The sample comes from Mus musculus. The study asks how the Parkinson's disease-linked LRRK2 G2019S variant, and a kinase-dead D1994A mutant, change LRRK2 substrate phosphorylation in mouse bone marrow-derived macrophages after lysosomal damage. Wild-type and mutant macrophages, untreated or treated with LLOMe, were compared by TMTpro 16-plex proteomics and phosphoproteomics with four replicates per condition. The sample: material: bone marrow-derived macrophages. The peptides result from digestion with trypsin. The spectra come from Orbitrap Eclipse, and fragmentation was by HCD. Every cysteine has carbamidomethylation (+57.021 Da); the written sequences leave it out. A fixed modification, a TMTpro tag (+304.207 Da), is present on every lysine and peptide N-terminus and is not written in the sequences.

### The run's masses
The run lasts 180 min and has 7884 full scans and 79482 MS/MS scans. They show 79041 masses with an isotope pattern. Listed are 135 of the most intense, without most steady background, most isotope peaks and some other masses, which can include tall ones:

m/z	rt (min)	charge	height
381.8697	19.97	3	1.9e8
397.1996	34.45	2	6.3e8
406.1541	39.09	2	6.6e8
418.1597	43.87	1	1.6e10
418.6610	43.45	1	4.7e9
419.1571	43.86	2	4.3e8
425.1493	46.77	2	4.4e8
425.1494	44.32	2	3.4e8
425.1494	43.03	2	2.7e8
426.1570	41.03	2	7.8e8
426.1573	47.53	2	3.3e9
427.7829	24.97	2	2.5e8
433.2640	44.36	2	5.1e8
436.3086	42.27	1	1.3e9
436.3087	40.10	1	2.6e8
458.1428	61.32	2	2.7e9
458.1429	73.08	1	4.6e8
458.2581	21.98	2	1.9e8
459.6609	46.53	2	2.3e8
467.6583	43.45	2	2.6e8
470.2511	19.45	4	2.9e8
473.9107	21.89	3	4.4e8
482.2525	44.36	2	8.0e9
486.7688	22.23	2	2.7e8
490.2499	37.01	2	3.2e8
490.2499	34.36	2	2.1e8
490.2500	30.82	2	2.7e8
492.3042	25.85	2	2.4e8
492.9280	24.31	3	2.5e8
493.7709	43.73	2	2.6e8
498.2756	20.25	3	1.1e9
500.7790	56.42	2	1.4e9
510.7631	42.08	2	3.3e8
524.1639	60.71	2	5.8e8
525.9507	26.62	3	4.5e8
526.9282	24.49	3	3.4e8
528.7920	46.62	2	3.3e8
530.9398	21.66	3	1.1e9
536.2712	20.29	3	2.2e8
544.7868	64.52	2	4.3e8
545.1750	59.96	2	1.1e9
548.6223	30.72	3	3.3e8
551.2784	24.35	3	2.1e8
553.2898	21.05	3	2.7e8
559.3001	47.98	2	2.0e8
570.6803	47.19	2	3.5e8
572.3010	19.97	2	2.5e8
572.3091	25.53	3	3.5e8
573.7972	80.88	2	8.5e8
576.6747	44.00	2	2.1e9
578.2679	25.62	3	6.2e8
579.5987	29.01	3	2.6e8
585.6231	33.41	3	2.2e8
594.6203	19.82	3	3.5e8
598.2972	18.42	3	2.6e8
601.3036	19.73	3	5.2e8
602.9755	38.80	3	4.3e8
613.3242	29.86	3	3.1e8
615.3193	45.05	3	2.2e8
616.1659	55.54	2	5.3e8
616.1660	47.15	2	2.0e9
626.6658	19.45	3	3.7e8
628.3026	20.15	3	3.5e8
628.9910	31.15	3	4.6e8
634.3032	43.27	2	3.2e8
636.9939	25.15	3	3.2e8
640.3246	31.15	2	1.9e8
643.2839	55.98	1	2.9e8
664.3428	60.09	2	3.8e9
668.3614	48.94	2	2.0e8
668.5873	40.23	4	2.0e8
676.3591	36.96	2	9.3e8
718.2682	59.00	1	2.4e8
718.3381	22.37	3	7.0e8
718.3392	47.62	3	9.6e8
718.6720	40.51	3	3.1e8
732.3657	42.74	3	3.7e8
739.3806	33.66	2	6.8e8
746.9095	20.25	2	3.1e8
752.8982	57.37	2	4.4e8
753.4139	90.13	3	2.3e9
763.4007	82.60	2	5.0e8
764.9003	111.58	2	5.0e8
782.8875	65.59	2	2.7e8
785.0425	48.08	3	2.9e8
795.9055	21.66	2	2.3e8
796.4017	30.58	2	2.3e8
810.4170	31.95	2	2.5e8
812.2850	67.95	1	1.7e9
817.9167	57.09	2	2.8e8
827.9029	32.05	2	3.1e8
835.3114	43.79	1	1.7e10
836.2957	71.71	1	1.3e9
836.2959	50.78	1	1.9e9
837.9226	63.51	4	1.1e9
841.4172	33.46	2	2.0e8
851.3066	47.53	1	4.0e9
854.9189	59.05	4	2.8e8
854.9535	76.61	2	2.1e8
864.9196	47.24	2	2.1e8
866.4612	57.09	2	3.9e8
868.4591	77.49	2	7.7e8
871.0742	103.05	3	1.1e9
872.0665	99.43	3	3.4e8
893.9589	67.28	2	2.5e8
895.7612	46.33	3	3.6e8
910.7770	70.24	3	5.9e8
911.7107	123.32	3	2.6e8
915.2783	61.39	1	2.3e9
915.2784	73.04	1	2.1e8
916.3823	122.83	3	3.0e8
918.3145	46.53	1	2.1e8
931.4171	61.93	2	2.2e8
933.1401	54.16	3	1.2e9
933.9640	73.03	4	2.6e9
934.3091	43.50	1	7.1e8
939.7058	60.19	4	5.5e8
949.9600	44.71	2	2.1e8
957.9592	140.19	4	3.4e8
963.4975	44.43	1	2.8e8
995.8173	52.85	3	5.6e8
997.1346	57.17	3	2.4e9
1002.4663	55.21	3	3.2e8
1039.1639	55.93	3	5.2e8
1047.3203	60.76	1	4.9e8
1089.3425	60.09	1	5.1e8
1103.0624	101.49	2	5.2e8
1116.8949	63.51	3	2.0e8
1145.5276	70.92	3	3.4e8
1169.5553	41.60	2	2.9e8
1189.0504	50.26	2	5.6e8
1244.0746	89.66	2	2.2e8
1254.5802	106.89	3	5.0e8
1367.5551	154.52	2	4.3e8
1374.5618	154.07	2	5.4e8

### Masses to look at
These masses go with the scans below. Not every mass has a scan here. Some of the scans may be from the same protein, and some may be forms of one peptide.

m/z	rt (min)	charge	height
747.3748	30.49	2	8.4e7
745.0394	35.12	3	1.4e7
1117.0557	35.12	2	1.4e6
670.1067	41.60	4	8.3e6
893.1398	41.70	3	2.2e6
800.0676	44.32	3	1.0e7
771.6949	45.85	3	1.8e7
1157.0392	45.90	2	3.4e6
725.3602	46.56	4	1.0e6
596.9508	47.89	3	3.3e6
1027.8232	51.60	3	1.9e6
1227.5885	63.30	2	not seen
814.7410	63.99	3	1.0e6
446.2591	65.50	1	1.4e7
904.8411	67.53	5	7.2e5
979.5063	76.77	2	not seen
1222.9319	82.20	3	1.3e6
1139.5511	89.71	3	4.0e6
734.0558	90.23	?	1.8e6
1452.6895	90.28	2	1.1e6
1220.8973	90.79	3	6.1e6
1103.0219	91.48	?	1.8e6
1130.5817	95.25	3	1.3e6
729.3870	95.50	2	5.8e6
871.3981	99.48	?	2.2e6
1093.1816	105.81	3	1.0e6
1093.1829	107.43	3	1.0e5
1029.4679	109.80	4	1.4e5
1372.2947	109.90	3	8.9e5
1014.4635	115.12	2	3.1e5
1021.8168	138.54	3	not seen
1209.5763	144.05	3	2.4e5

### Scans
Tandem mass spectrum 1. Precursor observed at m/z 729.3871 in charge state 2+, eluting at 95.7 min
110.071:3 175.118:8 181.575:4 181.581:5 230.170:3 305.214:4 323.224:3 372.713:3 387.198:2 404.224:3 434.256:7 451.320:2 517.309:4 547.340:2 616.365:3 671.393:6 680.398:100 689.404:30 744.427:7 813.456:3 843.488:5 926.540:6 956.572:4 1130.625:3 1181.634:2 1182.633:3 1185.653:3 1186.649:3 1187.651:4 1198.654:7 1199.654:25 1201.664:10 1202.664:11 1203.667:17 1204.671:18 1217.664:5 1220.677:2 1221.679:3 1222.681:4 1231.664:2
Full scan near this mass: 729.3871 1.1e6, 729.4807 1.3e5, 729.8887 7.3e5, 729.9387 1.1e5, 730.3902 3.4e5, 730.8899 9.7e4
Labelled peaks:
175.12  y1
305.21  intact tag
387.20  y3-NH3
404.22  y3
434.26  b1
517.31  y4
547.34  b2
616.37  b3-H3PO4
680.40  parent-H3PO4++
813.46  y7-H3PO4
843.49  b5-H3PO4
926.54  y8-H3PO4
956.57  b6-H3PO4
Peptide call: ELS[Phospho]QVLTQR
Reliability: very strong, 99%

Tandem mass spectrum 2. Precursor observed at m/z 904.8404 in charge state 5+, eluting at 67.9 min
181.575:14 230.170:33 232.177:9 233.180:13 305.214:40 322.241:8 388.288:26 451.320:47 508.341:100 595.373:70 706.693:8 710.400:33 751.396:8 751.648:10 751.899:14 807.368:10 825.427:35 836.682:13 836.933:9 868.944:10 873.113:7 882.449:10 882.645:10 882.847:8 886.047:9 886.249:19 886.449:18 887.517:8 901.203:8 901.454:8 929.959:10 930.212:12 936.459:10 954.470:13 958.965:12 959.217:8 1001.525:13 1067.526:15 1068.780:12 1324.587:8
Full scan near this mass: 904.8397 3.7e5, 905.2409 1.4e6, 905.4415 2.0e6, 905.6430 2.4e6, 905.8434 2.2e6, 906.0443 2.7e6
Labelled peaks: none made
Peptide call: no confident match

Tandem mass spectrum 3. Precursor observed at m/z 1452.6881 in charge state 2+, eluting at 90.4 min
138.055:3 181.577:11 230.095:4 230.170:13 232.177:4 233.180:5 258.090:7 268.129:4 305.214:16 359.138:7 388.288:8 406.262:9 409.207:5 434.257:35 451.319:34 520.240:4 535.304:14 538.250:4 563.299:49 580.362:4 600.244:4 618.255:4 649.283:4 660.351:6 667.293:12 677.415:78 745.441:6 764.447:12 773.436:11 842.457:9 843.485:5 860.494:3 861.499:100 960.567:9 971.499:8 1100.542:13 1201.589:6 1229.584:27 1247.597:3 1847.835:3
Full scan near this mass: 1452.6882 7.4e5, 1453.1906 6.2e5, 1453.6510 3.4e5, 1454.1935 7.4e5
Labelled peaks:
230.10  internal PC-CO
258.09  internal PC
305.21  intact tag
359.14  internal PCT
406.26  a1
434.26  b1
451.32  y1
535.30  a2
563.30  b2
580.36  y2
618.26  internal PCTSTA
660.35  b3
677.42  y3
745.44  a4
764.45  y4
773.44  b4
842.46  b5-H3PO4
843.49  y5-H2O
861.50  y5
960.57  y6
971.50  b6-H3PO4
1100.54  b7-H3PO4
1229.58  b8-H3PO4
Peptide call: EEPLS[Phospho]EEEPCTSTAVPSPEK
Reliability: moderate, 75%
Lower-ranked matches: EEPLSEEEPCTS[Phospho]TAVPSPEK - very weak, 10%; EEPLSEEEPCTST[Phospho]AVPSPEK - very weak, 5%; EEPLSEEEPCT[Phospho]STAVPSPEK - very weak, 5%

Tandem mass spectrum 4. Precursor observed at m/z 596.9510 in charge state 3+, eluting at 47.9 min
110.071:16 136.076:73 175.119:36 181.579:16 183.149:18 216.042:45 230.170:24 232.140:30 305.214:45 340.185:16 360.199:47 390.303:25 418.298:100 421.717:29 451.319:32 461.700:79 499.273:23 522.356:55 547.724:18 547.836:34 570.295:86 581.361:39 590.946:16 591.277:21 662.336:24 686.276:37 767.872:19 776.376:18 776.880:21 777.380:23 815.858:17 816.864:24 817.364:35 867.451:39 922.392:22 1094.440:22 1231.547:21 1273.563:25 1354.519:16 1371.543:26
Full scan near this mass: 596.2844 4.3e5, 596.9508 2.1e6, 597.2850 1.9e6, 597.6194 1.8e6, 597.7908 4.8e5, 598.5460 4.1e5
Labelled peaks:
136.08  imm Y
175.12  y1
216.04  imm Y(ph)
232.14  y2
305.21  intact tag
340.19  y5++
360.20  y3
390.30  a1
418.30  b1
461.70  y6++
499.27  y4-NH3
547.72  y8++
581.36  b2
590.95  parent-H2O+++
591.28  parent-NH3+++
662.34  y5-NH3
686.28  y10++
867.45  b5
922.39  y6
1094.44  y8
1354.52  y10-NH3
1371.54  y10
Peptide call: IYNGDY[Phospho]YRQGR
Reliability: strong, 95%

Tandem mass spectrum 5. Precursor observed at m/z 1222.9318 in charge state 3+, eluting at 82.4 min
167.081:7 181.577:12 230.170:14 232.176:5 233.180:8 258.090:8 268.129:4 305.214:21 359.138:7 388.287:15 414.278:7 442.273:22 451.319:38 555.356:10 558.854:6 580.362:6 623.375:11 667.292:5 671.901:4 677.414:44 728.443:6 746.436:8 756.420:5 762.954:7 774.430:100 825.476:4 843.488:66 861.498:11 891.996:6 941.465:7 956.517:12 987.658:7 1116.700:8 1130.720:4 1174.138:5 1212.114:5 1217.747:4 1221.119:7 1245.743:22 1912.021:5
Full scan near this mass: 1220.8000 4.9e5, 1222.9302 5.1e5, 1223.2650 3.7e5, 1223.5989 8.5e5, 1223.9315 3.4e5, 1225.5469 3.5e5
Labelled peaks:
258.09  internal PC
305.21  intact tag
359.14  internal PCT
414.28  a1
442.27  b1
451.32  y1
555.36  b2
558.85  b4++
580.36  y2
623.38  b5++
671.90  b6++
677.41  y3
728.44  b7++
746.44  y4-H3PO4
762.95  b8-H3PO4++
843.49  y5-H3PO4
892.00  b10-H3PO4++
941.47  y5
956.52  b11-H3PO4++
987.66  b3
1116.70  b4
1217.75  a5
1245.74  b5
1912.02  b11-H3PO4
Peptide call: HIKEEPLS[Phospho]EEEPCTSTAVPS[Phospho]PEK
Reliability: very strong, 99%

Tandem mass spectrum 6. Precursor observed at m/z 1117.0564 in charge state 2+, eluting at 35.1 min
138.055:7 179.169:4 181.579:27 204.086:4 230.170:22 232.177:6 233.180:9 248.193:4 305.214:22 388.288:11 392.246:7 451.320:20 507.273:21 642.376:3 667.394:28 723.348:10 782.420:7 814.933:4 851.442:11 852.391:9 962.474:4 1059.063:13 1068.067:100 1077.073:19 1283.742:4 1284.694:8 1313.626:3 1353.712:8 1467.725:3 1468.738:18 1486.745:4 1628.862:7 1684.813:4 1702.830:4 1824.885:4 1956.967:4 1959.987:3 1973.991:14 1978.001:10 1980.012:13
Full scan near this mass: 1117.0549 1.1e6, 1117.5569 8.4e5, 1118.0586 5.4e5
Labelled peaks:
305.21  intact tag
392.25  b1
451.32  y1
507.27  b2
642.38  y6-H3PO4++
667.39  y3
723.35  b4
782.42  y4
814.93  y9-H3PO4++
851.44  y5-H3PO4
852.39  b5
1068.07  parent-H3PO4++
1283.74  y6-H3PO4
1284.69  b6
1353.71  b7-H3PO4
1468.74  b8-H3PO4
1628.86  y9-H3PO4
1684.81  b10-H3PO4
Peptide call: SDSEEKS[Phospho]DSEK
Reliability: very strong, 99%

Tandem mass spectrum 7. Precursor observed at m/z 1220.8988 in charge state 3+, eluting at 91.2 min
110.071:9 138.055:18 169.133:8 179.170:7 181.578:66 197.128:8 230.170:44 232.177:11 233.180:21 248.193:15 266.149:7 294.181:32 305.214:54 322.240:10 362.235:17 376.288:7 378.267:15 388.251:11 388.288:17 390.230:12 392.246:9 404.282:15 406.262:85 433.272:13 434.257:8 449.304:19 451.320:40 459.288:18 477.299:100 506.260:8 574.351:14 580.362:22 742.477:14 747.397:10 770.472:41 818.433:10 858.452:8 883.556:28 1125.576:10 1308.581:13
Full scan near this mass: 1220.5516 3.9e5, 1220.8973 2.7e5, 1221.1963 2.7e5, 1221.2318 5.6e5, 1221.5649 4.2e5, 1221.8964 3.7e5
Labelled peaks:
169.13  internal PV-CO
197.13  internal PV
266.15  internal APP
294.18  internal PPV
305.21  intact tag
378.27  a1
406.26  b1
449.30  a2
451.32  y1
459.29  b2-H2O
477.30  b2
574.35  b3
580.36  y2
742.48  a5
770.47  b5
858.45  y4
883.56  b6
Peptide call: TAPPVLPTGYDSEEEEESRPM[Oxidation]S[Phospho]YDEK
Reliability: very weak, 20%
Lower-ranked matches: TAPPVLPT[Phospho]GYDSEEEEESRPM[Oxidation]SYDEK - very weak, 20%; TAPPVLPTGYDS[Phospho]EEEEESRPM[Oxidation]SYDEK - very weak, 15%; TAPPVLPTGYDSEEEEES[Phospho]RPM[Oxidation]SYDEK - very weak, 15%; other - very weak, 30%

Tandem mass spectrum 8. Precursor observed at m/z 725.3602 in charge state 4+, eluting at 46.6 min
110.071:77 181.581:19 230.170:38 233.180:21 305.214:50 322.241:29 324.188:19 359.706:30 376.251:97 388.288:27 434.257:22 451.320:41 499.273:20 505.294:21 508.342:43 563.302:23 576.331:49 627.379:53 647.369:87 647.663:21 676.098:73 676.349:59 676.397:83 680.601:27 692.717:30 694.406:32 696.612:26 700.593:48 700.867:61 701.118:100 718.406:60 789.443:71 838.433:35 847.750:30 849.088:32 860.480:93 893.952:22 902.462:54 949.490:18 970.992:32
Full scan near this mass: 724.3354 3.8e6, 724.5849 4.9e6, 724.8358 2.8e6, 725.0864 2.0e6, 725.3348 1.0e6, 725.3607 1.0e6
Labelled peaks:
110.07  imm H
305.21  intact tag
434.26  b1
499.27  b8++
505.29  b2
508.34  y2
563.30  b9++
576.33  b3
647.37  b4
676.40  y4-H2O
694.41  y4
700.87  parent-H3PO4++++
701.12  parent-H3PO4++++ iso1
718.41  b5
789.44  b6
838.43  y13-H3PO4++
860.48  b7
902.46  y14-H3PO4++
949.49  y7-H3PO4
970.99  y15-H3PO4++
Peptide call: EAAAAAAHQQALREES[Phospho]GEGEKG
Reliability: very strong, 99%

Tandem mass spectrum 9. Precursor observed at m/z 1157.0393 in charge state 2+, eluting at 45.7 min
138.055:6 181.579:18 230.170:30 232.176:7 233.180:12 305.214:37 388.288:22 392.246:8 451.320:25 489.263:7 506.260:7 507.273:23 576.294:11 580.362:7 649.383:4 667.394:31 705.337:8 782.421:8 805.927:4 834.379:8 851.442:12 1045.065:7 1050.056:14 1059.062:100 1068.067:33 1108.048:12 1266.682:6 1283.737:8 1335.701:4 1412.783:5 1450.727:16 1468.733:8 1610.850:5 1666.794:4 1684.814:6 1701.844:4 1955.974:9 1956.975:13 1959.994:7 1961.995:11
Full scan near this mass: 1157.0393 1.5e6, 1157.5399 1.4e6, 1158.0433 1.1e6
Against scan 6, the neutral mass is about 79.97 Da heavier. Recurring here: that scan's b1, b2, y1, y3 and y4.
Labelled peaks:
305.21  intact tag
392.25  b1
451.32  y1
489.26  b2-H2O
507.27  b2
576.29  b3-H3PO4
580.36  y2
649.38  y3-H2O
667.39  y3
705.34  b4-H3PO4
782.42  y4
834.38  b5-H3PO4
851.44  y5-H3PO4
1108.05  parent-H3PO4++
1266.68  b6-H3PO4
1283.74  y6-H3PO4
1412.78  y7-H3PO4
Peptide call: SDS[Phospho]EEKS[Phospho]DSEK
Reliability: very strong, 98%

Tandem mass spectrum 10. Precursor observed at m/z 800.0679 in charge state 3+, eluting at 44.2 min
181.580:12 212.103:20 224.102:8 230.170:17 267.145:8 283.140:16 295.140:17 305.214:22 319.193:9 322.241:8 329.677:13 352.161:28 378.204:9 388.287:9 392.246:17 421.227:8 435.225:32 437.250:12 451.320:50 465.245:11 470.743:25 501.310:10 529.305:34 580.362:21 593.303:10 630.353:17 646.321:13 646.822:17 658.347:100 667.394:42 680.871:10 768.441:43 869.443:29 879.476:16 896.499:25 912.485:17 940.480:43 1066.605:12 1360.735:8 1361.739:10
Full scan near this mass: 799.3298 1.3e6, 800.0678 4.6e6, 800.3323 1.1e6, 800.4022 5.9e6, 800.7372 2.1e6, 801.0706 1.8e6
Labelled peaks:
212.10  internal PN
283.14  internal PNA
305.21  intact tag
329.68  b3++
378.20  b4++
392.25  b1
435.23  b5++
451.32  y1
470.74  b6++
501.31  a2
529.31  b2
580.36  y2
630.35  a3
646.32  b11-H3PO4++
646.82  b11-H3PO4++ iso1
658.35  b3
667.39  y3
680.87  y11-H3PO4++
768.44  y4
869.44  b5
879.48  y5-NH3
896.50  y5
912.49  a6
940.48  b6
1066.61  y7
1360.74  y11-H3PO4
1361.74  y11-H3PO4 iso1
Peptide call: SHEPNAPGS[Phospho]AGIQTSEK
Reliability: very strong, 99%

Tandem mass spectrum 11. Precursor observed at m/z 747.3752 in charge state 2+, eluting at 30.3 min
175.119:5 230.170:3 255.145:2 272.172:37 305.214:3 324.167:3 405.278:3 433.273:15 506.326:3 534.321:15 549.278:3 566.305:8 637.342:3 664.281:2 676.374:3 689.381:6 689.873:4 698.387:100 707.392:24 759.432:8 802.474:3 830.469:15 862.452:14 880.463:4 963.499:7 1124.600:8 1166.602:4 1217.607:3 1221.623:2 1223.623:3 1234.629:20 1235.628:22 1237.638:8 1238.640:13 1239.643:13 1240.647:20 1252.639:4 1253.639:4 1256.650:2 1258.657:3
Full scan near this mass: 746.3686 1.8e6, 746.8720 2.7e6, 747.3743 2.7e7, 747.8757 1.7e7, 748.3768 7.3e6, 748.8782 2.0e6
Labelled peaks:
175.12  y1
255.15  y2-NH3
272.17  y2
305.21  intact tag
405.28  a1
433.27  b1
506.33  a2
534.32  b2
566.31  y5-H3PO4
637.34  y6-H3PO4
664.28  y5
698.39  parent-H3PO4++
759.43  b4
802.47  a5
830.47  b5
862.45  y8-H3PO4
963.50  y9-H3PO4
1124.60  b8-H3PO4
Peptide call: QTPQAPQS[Phospho]PR
Reliability: very strong, 99%

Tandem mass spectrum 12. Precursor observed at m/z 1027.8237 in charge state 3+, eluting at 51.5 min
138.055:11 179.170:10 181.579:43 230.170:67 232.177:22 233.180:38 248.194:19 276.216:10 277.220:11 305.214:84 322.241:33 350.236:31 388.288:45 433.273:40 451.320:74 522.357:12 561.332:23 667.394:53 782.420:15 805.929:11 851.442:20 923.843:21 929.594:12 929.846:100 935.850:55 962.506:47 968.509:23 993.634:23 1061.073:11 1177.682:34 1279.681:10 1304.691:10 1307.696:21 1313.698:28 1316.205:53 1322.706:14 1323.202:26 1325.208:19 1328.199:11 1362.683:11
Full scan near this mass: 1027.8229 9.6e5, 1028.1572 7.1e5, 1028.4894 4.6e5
Labelled peaks: none made
Peptide call: unassigned

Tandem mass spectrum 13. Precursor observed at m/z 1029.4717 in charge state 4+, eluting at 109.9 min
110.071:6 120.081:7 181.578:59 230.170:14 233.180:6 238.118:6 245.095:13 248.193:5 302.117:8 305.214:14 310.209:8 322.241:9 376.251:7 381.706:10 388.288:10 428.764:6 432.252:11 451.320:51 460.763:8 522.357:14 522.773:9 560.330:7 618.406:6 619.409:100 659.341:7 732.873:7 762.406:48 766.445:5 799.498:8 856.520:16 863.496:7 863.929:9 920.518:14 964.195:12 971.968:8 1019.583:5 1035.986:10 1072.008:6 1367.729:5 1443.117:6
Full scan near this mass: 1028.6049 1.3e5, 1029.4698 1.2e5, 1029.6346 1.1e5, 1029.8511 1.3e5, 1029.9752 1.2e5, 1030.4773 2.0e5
Labelled peaks:
120.08  imm F
245.10  internal PM[Oxidation]
302.12  internal GPM[Oxidation]
305.21  intact tag
310.21  y3++
381.71  b4++
428.76  y6-CH4SO++
432.25  y5++
451.32  y1
460.76  y6++
522.36  y2
522.77  b7++
619.41  y3
659.34  b10++
732.87  b11++
762.41  b4
766.45  y4
799.50  y5-CH4SO
856.52  y6-CH4SO
863.50  y5
920.52  y6
1019.58  y7
1035.99  b16++
1443.12  y23++
Peptide call: GREDPGQVSSFFNSEEAES[Phospho]GEDEDIVGPM[Oxidation]PAK
Reliability: moderate, 80%
Lower-ranked matches: GREDPGQVSSFFNS[Phospho]EEAESGEDEDIVGPM[Oxidation]PAK - very weak, 5%

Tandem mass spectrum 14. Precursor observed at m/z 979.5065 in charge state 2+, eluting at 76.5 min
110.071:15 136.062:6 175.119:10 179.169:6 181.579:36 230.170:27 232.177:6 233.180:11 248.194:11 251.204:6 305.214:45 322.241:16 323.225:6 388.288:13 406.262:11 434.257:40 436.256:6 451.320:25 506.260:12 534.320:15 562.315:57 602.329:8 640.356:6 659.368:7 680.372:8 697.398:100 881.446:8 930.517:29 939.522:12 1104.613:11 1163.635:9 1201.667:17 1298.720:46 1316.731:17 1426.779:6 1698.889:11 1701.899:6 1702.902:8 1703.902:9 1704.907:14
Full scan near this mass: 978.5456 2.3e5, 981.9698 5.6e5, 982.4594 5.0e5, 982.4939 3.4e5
Labelled peaks:
175.12  y1
305.21  intact tag
406.26  a1
434.26  b1
436.26  internal PPLQ
534.32  a2
562.32  b2
659.37  b3
680.37  y6-NH3
697.40  y6
930.52  parent-H3PO4++
1104.61  y10-H3PO4
1163.64  b8-H3PO4
1201.67  y11-H3PO4
1298.72  y12-H3PO4
1426.78  y13-H3PO4
Peptide call: EQPPPLQS[Phospho]PPQSLR
Reliability: strong, 90%

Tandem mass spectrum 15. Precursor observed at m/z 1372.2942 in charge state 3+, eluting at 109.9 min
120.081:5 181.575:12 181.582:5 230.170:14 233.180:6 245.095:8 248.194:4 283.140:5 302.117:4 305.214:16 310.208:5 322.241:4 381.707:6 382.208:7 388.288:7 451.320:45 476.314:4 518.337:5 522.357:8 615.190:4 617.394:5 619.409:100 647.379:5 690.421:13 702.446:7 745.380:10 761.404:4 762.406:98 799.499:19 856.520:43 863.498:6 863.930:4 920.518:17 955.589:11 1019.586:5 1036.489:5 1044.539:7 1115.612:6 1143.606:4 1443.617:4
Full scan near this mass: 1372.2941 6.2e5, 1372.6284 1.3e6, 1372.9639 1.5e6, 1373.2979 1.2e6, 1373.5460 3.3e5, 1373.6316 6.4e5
Labelled peaks:
120.08  imm F
245.10  internal PM[Oxidation]
283.14  internal PGQ
302.12  internal GPM[Oxidation]
305.21  intact tag
310.21  y3++
381.71  b4++
382.21  internal PGQV
451.32  y1
518.34  b2
522.36  y2
619.41  y3
647.38  b3
702.45  y4-CH4SO
745.38  b4-NH3
762.41  b4
799.50  y5-CH4SO
856.52  y6-CH4SO
863.50  y5
920.52  y6
955.59  y7-CH4SO
1019.59  y7
1044.54  b7
1115.61  a8
1143.61  b8
Peptide call: GREDPGQVSSFFNSEEAES[Phospho]GEDEDIVGPM[Oxidation]PAK
Reliability: weak, 40%
Lower-ranked matches: GREDPGQVSSFFNS[Phospho]EEAESGEDEDIVGPM[Oxidation]PAK - very weak, 20%; GREDPGQVSS[Phospho]FFNSEEAESGEDEDIVGPM[Oxidation]PAK - very weak, 15%; GREDPGQVS[Phospho]SFFNSEEAESGEDEDIVGPM[Oxidation]PAK - very weak, 15%

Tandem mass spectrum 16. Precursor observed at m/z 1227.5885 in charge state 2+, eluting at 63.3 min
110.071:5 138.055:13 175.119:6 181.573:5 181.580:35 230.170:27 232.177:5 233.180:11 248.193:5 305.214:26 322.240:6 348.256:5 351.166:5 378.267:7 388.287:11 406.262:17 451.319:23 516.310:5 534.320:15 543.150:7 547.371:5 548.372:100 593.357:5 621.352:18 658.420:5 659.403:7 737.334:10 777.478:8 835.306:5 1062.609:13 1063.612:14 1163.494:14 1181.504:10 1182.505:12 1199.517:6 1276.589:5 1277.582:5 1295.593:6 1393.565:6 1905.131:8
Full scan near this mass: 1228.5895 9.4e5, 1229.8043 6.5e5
Labelled peaks:
305.21  intact tag
378.27  a1
406.26  b1
451.32  y1
516.31  b2-H2O
534.32  b2
548.37  y2
593.36  a3
621.35  b3
658.42  y3-H2O
659.40  y3-NH3
777.48  y4
1062.61  y7
1063.61  y7 iso1
1181.50  b8-H3PO4
1182.51  b8-H3PO4 iso1
Peptide call: TQSS[Phospho]SCEDLPSTTQPK
Reliability: weak, 60%
Lower-ranked matches: TQSSS[Phospho]CEDLPSTTQPK - very weak, 35%

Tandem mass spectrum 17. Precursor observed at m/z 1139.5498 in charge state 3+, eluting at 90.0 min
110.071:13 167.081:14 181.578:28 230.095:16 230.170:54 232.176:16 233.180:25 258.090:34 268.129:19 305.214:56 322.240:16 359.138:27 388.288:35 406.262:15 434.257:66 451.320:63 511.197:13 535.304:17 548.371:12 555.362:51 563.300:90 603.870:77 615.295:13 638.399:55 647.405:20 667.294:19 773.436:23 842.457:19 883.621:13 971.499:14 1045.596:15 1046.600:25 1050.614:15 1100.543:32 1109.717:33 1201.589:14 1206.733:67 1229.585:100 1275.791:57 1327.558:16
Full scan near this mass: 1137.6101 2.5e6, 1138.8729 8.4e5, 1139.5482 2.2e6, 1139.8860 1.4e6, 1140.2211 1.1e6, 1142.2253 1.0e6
Labelled peaks:
230.10  internal PC-CO
258.09  internal PC
305.21  intact tag
359.14  internal PCT
406.26  a1
434.26  b1
451.32  y1
535.30  a2
555.36  y4++
563.30  b2
638.40  y6-H3PO4++
773.44  b4
842.46  b5-H3PO4
883.62  y2
971.50  b6-H3PO4
1100.54  b7-H3PO4
1109.72  y4
1229.59  b8-H3PO4
1275.79  y6-H3PO4
1327.56  b8
Peptide call: EEPLS[Phospho]EEEPCTSTAVPS[Phospho]PEKK
Reliability: very strong, 98%

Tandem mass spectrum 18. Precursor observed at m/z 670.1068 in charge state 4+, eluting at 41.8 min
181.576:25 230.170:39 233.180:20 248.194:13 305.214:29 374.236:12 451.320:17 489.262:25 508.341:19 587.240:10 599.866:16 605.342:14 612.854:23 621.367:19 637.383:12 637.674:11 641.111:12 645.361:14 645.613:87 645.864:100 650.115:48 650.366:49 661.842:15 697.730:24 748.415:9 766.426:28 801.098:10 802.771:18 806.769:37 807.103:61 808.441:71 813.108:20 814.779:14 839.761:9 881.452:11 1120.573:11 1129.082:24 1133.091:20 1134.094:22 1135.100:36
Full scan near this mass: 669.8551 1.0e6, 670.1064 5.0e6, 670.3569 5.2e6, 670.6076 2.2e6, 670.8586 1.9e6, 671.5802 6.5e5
Labelled peaks:
305.21  intact tag
451.32  y1
489.26  b2-H3PO4
508.34  y2
587.24  b2
637.38  y3
645.61  parent-H3PO4++++
645.86  parent-H3PO4++++ iso1
697.73  y10+++
748.42  y4-H2O
766.43  y4
881.45  y5
Peptide call: S[Phospho]DSEKKEDEEGK
Reliability: very strong, 98%

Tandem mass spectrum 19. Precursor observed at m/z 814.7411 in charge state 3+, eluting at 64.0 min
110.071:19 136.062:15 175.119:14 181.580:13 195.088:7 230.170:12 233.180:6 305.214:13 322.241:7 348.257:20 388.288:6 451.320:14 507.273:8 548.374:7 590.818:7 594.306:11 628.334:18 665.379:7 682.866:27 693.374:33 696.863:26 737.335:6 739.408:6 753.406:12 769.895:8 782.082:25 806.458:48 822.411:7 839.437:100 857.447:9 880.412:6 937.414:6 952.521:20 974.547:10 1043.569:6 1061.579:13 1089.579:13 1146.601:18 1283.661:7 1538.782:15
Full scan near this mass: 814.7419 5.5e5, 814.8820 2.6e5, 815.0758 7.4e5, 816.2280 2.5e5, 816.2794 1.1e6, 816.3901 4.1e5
Labelled peaks:
110.07  imm H
175.12  y1
195.09  internal HG
305.21  intact tag
507.27  b2
590.82  b9-H2O++
594.31  b3
628.33  b10++
665.38  a4
693.37  b4
696.86  b11++
753.41  b12++
769.90  y15-H3PO4++
782.08  parent-H3PO4+++
806.46  b5
839.44  y8-H3PO4
857.45  b14-NH3++
937.41  y8
952.52  y9-H3PO4
974.55  b7
1043.57  b8-H2O
1061.58  b8
1089.58  y10-H3PO4
1146.60  y11-H3PO4
1283.66  y12-H3PO4
1538.78  y15-H3PO4
Peptide call: SDSVLPASHGHLPQAGS[Phospho]LER
Reliability: very strong, 99%

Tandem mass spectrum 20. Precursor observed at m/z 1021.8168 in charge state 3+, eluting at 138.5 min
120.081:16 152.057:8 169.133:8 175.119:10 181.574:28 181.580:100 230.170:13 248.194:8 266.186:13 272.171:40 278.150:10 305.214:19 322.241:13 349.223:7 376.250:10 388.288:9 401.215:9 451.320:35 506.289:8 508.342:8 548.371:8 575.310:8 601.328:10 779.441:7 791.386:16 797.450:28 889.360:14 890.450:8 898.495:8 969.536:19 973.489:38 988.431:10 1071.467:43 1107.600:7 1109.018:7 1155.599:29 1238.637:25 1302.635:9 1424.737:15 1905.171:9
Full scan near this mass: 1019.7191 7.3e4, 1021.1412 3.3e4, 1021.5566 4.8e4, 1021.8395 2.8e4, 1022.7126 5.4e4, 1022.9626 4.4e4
Labelled peaks:
175.12  y1
272.17  y2
305.21  intact tag
401.22  y3
506.29  b2
575.31  b3-H3PO4
601.33  y5
779.44  y7-H2O
791.39  b5-H3PO4
797.45  y7
889.36  b5
890.45  b6-H3PO4
898.50  y8
969.54  y9
988.43  b6
1071.47  b7-H3PO4
1155.60  y11
1238.64  y12-CH4SO
1302.64  y12
1424.74  y14-CH4SO
Peptide call: SNS[Phospho]SEVT[Phospho]PPVLSVM[Oxidation]GEATPVSIEPR
Reliability: weak, 60%
Lower-ranked matches: SNSS[Phospho]EVT[Phospho]PPVLSVM[Oxidation]GEATPVSIEPR - very weak, 30%

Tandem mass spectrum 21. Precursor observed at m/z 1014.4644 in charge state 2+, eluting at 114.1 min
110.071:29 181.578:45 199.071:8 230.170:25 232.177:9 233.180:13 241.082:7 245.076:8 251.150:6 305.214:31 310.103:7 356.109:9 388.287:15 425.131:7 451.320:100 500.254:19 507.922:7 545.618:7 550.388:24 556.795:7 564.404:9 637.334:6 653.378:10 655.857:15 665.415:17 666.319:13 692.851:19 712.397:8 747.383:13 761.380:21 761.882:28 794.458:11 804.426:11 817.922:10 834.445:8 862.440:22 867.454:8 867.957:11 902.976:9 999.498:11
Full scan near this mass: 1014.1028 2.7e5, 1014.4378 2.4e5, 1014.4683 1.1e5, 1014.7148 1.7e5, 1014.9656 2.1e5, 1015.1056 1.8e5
Labelled peaks: none made
Peptide call: no reliable match

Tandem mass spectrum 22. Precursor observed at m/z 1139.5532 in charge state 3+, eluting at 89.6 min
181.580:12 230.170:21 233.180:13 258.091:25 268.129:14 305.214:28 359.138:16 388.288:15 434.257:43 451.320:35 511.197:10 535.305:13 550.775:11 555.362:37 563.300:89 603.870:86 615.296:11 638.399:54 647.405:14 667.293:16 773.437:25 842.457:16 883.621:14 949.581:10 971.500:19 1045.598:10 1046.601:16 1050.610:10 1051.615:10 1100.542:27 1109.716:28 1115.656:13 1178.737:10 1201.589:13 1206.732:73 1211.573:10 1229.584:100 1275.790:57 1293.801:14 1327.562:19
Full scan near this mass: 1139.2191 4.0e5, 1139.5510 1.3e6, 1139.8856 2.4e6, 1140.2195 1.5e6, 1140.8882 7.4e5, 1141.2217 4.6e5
The same precursor as scan 17 and at about the same time. Shared peaks include that scan's b1, b2, b4, b8, y1, y2, y4 and y4++.
Labelled peaks:
258.09  internal PC
305.21  intact tag
359.14  internal PCT
434.26  b1
451.32  y1
535.31  a2
555.36  y4++
563.30  b2
638.40  y6-H3PO4++
773.44  b4
842.46  b5-H3PO4
883.62  y2
971.50  b6-H3PO4
1100.54  b7-H3PO4
1109.72  y4
1178.74  y5-H3PO4
1229.58  b8-H3PO4
1275.79  y6-H3PO4
1327.56  b8
Peptide call: EEPLS[Phospho]EEEPCTSTAVPS[Phospho]PEKK
Reliability: strong, 95%

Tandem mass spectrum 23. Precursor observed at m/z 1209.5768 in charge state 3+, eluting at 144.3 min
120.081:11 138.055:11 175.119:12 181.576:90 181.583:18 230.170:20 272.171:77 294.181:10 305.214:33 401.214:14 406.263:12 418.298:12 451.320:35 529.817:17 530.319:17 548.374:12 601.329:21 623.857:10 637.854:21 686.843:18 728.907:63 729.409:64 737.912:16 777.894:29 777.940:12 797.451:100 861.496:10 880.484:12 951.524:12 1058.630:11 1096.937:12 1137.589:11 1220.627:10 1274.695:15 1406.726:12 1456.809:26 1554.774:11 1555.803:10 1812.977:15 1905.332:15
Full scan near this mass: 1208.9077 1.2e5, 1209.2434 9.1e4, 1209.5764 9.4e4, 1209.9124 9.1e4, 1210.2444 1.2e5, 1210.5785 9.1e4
Labelled peaks:
175.12  y1
272.17  y2
294.18  internal PPV
305.21  intact tag
401.21  y3
406.26  b1
529.82  b7-H3PO4++
530.32  b7-H3PO4++ iso1
601.33  y5
637.85  b9-H3PO4++
686.84  b9++
777.89  b11-H3PO4++
797.45  y7
880.48  y8-H3PO4
951.52  y9-H3PO4
1058.63  b7-H3PO4
1137.59  y11-H3PO4
1274.70  b9-H3PO4
1554.77  b11-H3PO4
Peptide call: TLLRSNS[Phospho]SEVT[Phospho]PPVLSVM[Oxidation]GEAT[Phospho]PVSIEPR
Reliability: weak, 45%
Lower-ranked matches: TLLRS[Phospho]NSSEVT[Phospho]PPVLSVM[Oxidation]GEAT[Phospho]PVSIEPR - very weak, 25%; TLLRSNS[Phospho]SEVTPPVLS[Phospho]VM[Oxidation]GEAT[Phospho]PVSIEPR - very weak, 10%; TLLRS[Phospho]NSSEVTPPVLS[Phospho]VM[Oxidation]GEAT[Phospho]PVSIEPR - very weak, 5%; other - very weak, 15%

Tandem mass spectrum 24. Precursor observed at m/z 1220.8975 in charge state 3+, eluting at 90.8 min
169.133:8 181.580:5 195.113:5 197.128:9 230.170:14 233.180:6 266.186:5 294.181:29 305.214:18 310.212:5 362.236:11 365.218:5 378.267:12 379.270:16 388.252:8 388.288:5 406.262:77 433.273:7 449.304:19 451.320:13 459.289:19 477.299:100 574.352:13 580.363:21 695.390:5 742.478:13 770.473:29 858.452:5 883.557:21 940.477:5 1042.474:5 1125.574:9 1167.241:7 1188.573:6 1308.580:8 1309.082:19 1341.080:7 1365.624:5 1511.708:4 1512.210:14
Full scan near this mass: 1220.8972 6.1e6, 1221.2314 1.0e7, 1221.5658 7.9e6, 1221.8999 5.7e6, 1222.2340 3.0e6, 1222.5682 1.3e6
Labelled peaks:
169.13  internal PV-CO
195.11  internal PP
197.13  internal PV
294.18  internal PPV
305.21  intact tag
310.21  internal PVL
365.22  internal APPV
378.27  a1
406.26  b1
449.30  a2
451.32  y1
459.29  b2-H2O
477.30  b2
574.35  b3
580.36  y2
695.39  y3
742.48  a5
770.47  b5
858.45  y4
883.56  b6
Peptide call: TAPPVLPTGYDSEEEEESRPM[Oxidation]S[Phospho]YDEK
Reliability: very weak, 20%
Lower-ranked matches: TAPPVLPTGYDS[Phospho]EEEEESRPM[Oxidation]SYDEK - very weak, 20%; TAPPVLPT[Phospho]GYDSEEEEESRPM[Oxidation]SYDEK - very weak, 20%; TAPPVLPTGYDSEEEEES[Phospho]RPM[Oxidation]SYDEK - very weak, 20%; other - very weak, 20%

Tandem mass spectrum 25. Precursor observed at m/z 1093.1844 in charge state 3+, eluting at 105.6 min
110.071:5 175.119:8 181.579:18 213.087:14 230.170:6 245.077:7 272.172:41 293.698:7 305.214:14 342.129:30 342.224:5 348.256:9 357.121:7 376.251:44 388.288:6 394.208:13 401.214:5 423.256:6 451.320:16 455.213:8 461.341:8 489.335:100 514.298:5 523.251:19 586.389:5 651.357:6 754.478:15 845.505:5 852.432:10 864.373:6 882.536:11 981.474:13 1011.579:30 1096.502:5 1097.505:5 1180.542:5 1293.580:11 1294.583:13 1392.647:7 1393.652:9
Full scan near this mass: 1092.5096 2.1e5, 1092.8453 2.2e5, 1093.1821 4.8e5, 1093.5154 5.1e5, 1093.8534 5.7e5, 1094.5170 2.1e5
Labelled peaks:
110.07  imm H
175.12  y1
213.09  internal PD
245.08  internal DE
272.17  y2
305.21  intact tag
342.13  internal EPD
348.26  a1
357.12  internal LY[Phospho]
376.25  b1
394.21  internal PPAQ
401.21  y3
455.21  internal PDEI
461.34  a2
489.34  b2
514.30  y4
523.25  internal PPAQE
586.39  b3
651.36  y5
754.48  b5
852.43  y8
882.54  b6
981.47  y9
1011.58  b7
1096.50  y10
1097.51  y10 iso1
1293.58  y12-CH4SO
1294.58  y12-CH4SO iso1
1392.65  y13-CH4SO
1393.65  y13-CH4SO iso1
Peptide call: ALPPAQEPDEILY[Phospho]VNM[Oxidation]DEGGSHLEPR
Reliability: very strong, 99%

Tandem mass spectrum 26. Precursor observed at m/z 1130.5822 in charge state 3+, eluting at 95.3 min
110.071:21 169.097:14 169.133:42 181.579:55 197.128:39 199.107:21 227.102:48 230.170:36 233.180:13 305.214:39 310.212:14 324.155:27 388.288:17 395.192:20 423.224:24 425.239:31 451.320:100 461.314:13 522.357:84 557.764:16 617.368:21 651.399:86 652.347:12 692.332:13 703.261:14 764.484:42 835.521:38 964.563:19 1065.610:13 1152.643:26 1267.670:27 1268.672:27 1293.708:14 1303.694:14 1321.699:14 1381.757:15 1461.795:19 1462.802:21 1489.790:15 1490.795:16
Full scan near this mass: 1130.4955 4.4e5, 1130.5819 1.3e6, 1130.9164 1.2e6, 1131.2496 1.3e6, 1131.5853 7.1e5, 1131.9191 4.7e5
Labelled peaks:
169.10  internal PA
169.13  internal PV-CO
197.13  internal PV
199.11  internal PE-CO
227.10  internal PE
305.21  intact tag
310.21  internal PVI
324.16  internal PEP
395.19  internal PAPE
423.22  internal PEPV
425.24  internal PVID
451.32  y1
461.31  b1
522.36  y2
617.37  b3-H2O
651.40  y3
764.48  y4
835.52  y5
964.56  y6
1065.61  y7
1152.64  y8
1267.67  y9
1268.67  y9 iso1
1321.70  b10-H3PO4
1462.80  y11-NH3
1489.79  b12-H3PO4
1490.80  b12-H3PO4 iso1
Peptide call: RSSTSQTVST[Phospho]PAPEPVIDSTEAIEAK
Reliability: weak, 40%
Lower-ranked matches: RSSTSQTVS[Phospho]TPAPEPVIDSTEAIEAK - very weak, 20%; RSS[Phospho]TSQTVSTPAPEPVIDSTEAIEAK - very weak, 10%; RS[Phospho]STSQTVSTPAPEPVIDSTEAIEAK - very weak, 5%; other - very weak, 25%

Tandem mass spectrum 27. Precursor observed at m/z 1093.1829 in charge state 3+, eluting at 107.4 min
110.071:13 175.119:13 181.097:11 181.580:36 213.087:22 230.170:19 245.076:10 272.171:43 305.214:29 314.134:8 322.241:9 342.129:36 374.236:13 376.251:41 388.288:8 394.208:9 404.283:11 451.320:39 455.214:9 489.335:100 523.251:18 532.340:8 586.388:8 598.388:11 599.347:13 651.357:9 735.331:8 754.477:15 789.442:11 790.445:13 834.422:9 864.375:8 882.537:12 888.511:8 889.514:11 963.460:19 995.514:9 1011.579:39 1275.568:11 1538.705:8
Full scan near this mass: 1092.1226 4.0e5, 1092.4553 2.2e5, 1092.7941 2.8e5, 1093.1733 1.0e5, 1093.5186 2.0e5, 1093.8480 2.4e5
The same precursor as scan 25, but 2 min later. A modification may sit on another residue here, which would move the fragments between the two sites. Shared peaks include that scan's b2, b3, b5, b6, b7, y1, y2 and y5.
Labelled peaks:
110.07  imm H
175.12  y1
213.09  internal PD
245.08  internal DE
272.17  y2
305.21  intact tag
342.13  internal EPD
376.25  b1
394.21  internal PPAQ
455.21  internal PDEI
489.34  b2
523.25  internal PPAQE
586.39  b3
651.36  y5
754.48  b5
834.42  y8-H3PO4
882.54  b6
963.46  y9-H3PO4
1011.58  b7
Peptide call: ALPPAQEPDEILYVNM[Oxidation]DEGGS[Phospho]HLEPR
Reliability: strong, 90%

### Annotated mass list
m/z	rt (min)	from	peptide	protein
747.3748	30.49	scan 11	QTPQAPQS[Phospho]PR	Tpr
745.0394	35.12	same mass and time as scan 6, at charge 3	SDSEEKS[Phospho]DSEK	Sec62
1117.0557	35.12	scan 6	SDSEEKS[Phospho]DSEK	Sec62
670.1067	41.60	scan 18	S[Phospho]DSEKKEDEEGK	Sec62
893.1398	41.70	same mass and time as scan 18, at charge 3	S[Phospho]DSEKKEDEEGK	Sec62
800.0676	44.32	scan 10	SHEPNAPGS[Phospho]AGIQTSEK	Mideas
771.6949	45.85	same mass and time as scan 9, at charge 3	SDS[Phospho]EEKS[Phospho]DSEK	Sec62
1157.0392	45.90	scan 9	SDS[Phospho]EEKS[Phospho]DSEK	Sec62
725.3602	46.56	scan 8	EAAAAAAHQQALREES[Phospho]GEGEKG	Mideas
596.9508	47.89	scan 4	IYNGDY[Phospho]YRQGR	Axl
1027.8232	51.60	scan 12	not assigned	-
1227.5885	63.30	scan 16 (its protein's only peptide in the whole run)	TQSS[Phospho]SCEDLPSTTQPK (site uncertain)	Cask (rests on one peptide)
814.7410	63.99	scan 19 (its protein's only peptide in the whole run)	SDSVLPASHGHLPQAGS[Phospho]LER	Mink1 (rests on one peptide)
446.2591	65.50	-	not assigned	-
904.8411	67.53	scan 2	not assigned	-
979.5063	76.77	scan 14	EQPPPLQS[Phospho]PPQSLR	Mideas
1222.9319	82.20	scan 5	HIKEEPLS[Phospho]EEEPCTSTAVPS[Phospho]PEK	Nop58
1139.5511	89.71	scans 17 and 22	EEPLS[Phospho]EEEPCTSTAVPS[Phospho]PEKK	Nop58
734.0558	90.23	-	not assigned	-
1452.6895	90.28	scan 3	EEPLS[Phospho]EEEPCTSTAVPSPEK (site uncertain)	Nop58
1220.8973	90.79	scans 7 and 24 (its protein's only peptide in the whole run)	TAPPVLPTGYDSEEEEESRPM[Oxidation]S[Phospho]YDEK (only a guess)	Brd2, if the peptide is right (rests on one peptide)
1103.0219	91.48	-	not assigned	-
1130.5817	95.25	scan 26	RSSTSQTVST[Phospho]PAPEPVIDSTEAIEAK (only a guess)	Tpr, if the peptide is right
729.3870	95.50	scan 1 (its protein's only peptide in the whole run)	ELS[Phospho]QVLTQR	Capzb (rests on one peptide)
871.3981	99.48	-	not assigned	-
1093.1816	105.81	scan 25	ALPPAQEPDEILY[Phospho]VNM[Oxidation]DEGGSHLEPR	Axl
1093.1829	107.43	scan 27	ALPPAQEPDEILYVNM[Oxidation]DEGGS[Phospho]HLEPR	Axl
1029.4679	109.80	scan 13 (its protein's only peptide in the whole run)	GREDPGQVSSFFNSEEAES[Phospho]GEDEDIVGPM[Oxidation]PAK (site uncertain)	Gpalpp1 (rests on one peptide)
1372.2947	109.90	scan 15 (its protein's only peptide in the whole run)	GREDPGQVSSFFNSEEAES[Phospho]GEDEDIVGPM[Oxidation]PAK (site uncertain)	Gpalpp1 (rests on one peptide)
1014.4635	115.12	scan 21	not assigned	-
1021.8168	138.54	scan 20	SNS[Phospho]SEVT[Phospho]PPVLSVM[Oxidation]GEATPVSIEPR (site uncertain)	Mideas
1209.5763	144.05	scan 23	TLLRSNS[Phospho]SEVT[Phospho]PPVLSVM[Oxidation]GEAT[Phospho]PVSIEPR (site uncertain)	Mideas

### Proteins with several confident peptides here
- Scans 3, 5, 17 and 22: 3 peptides of Nucleolar protein 58 (Nop58, Q6DFW4). These scans cover residues 502-525 of its 536 residues.
- Scans 4, 25 and 27: 2 peptides of Tyrosine-protein kinase receptor UFO (Axl, Q00993). These scans cover residues 691-701 and 803-828 of its 888 residues.
- Scans 6, 9 and 18: 2 peptides of Translocation protein SEC62 (Sec62, Q8BU14). These scans cover residues 307-324 of its 398 residues.
- Scans 8, 10, 14, 20 and 23: 5 peptides of Mitotic deacetylase associated SANT domain protein (Mideas, E9Q2I4). These scans cover residues 27-40, 686-714, 980-996 and 1068-1089 of its 1089 residues.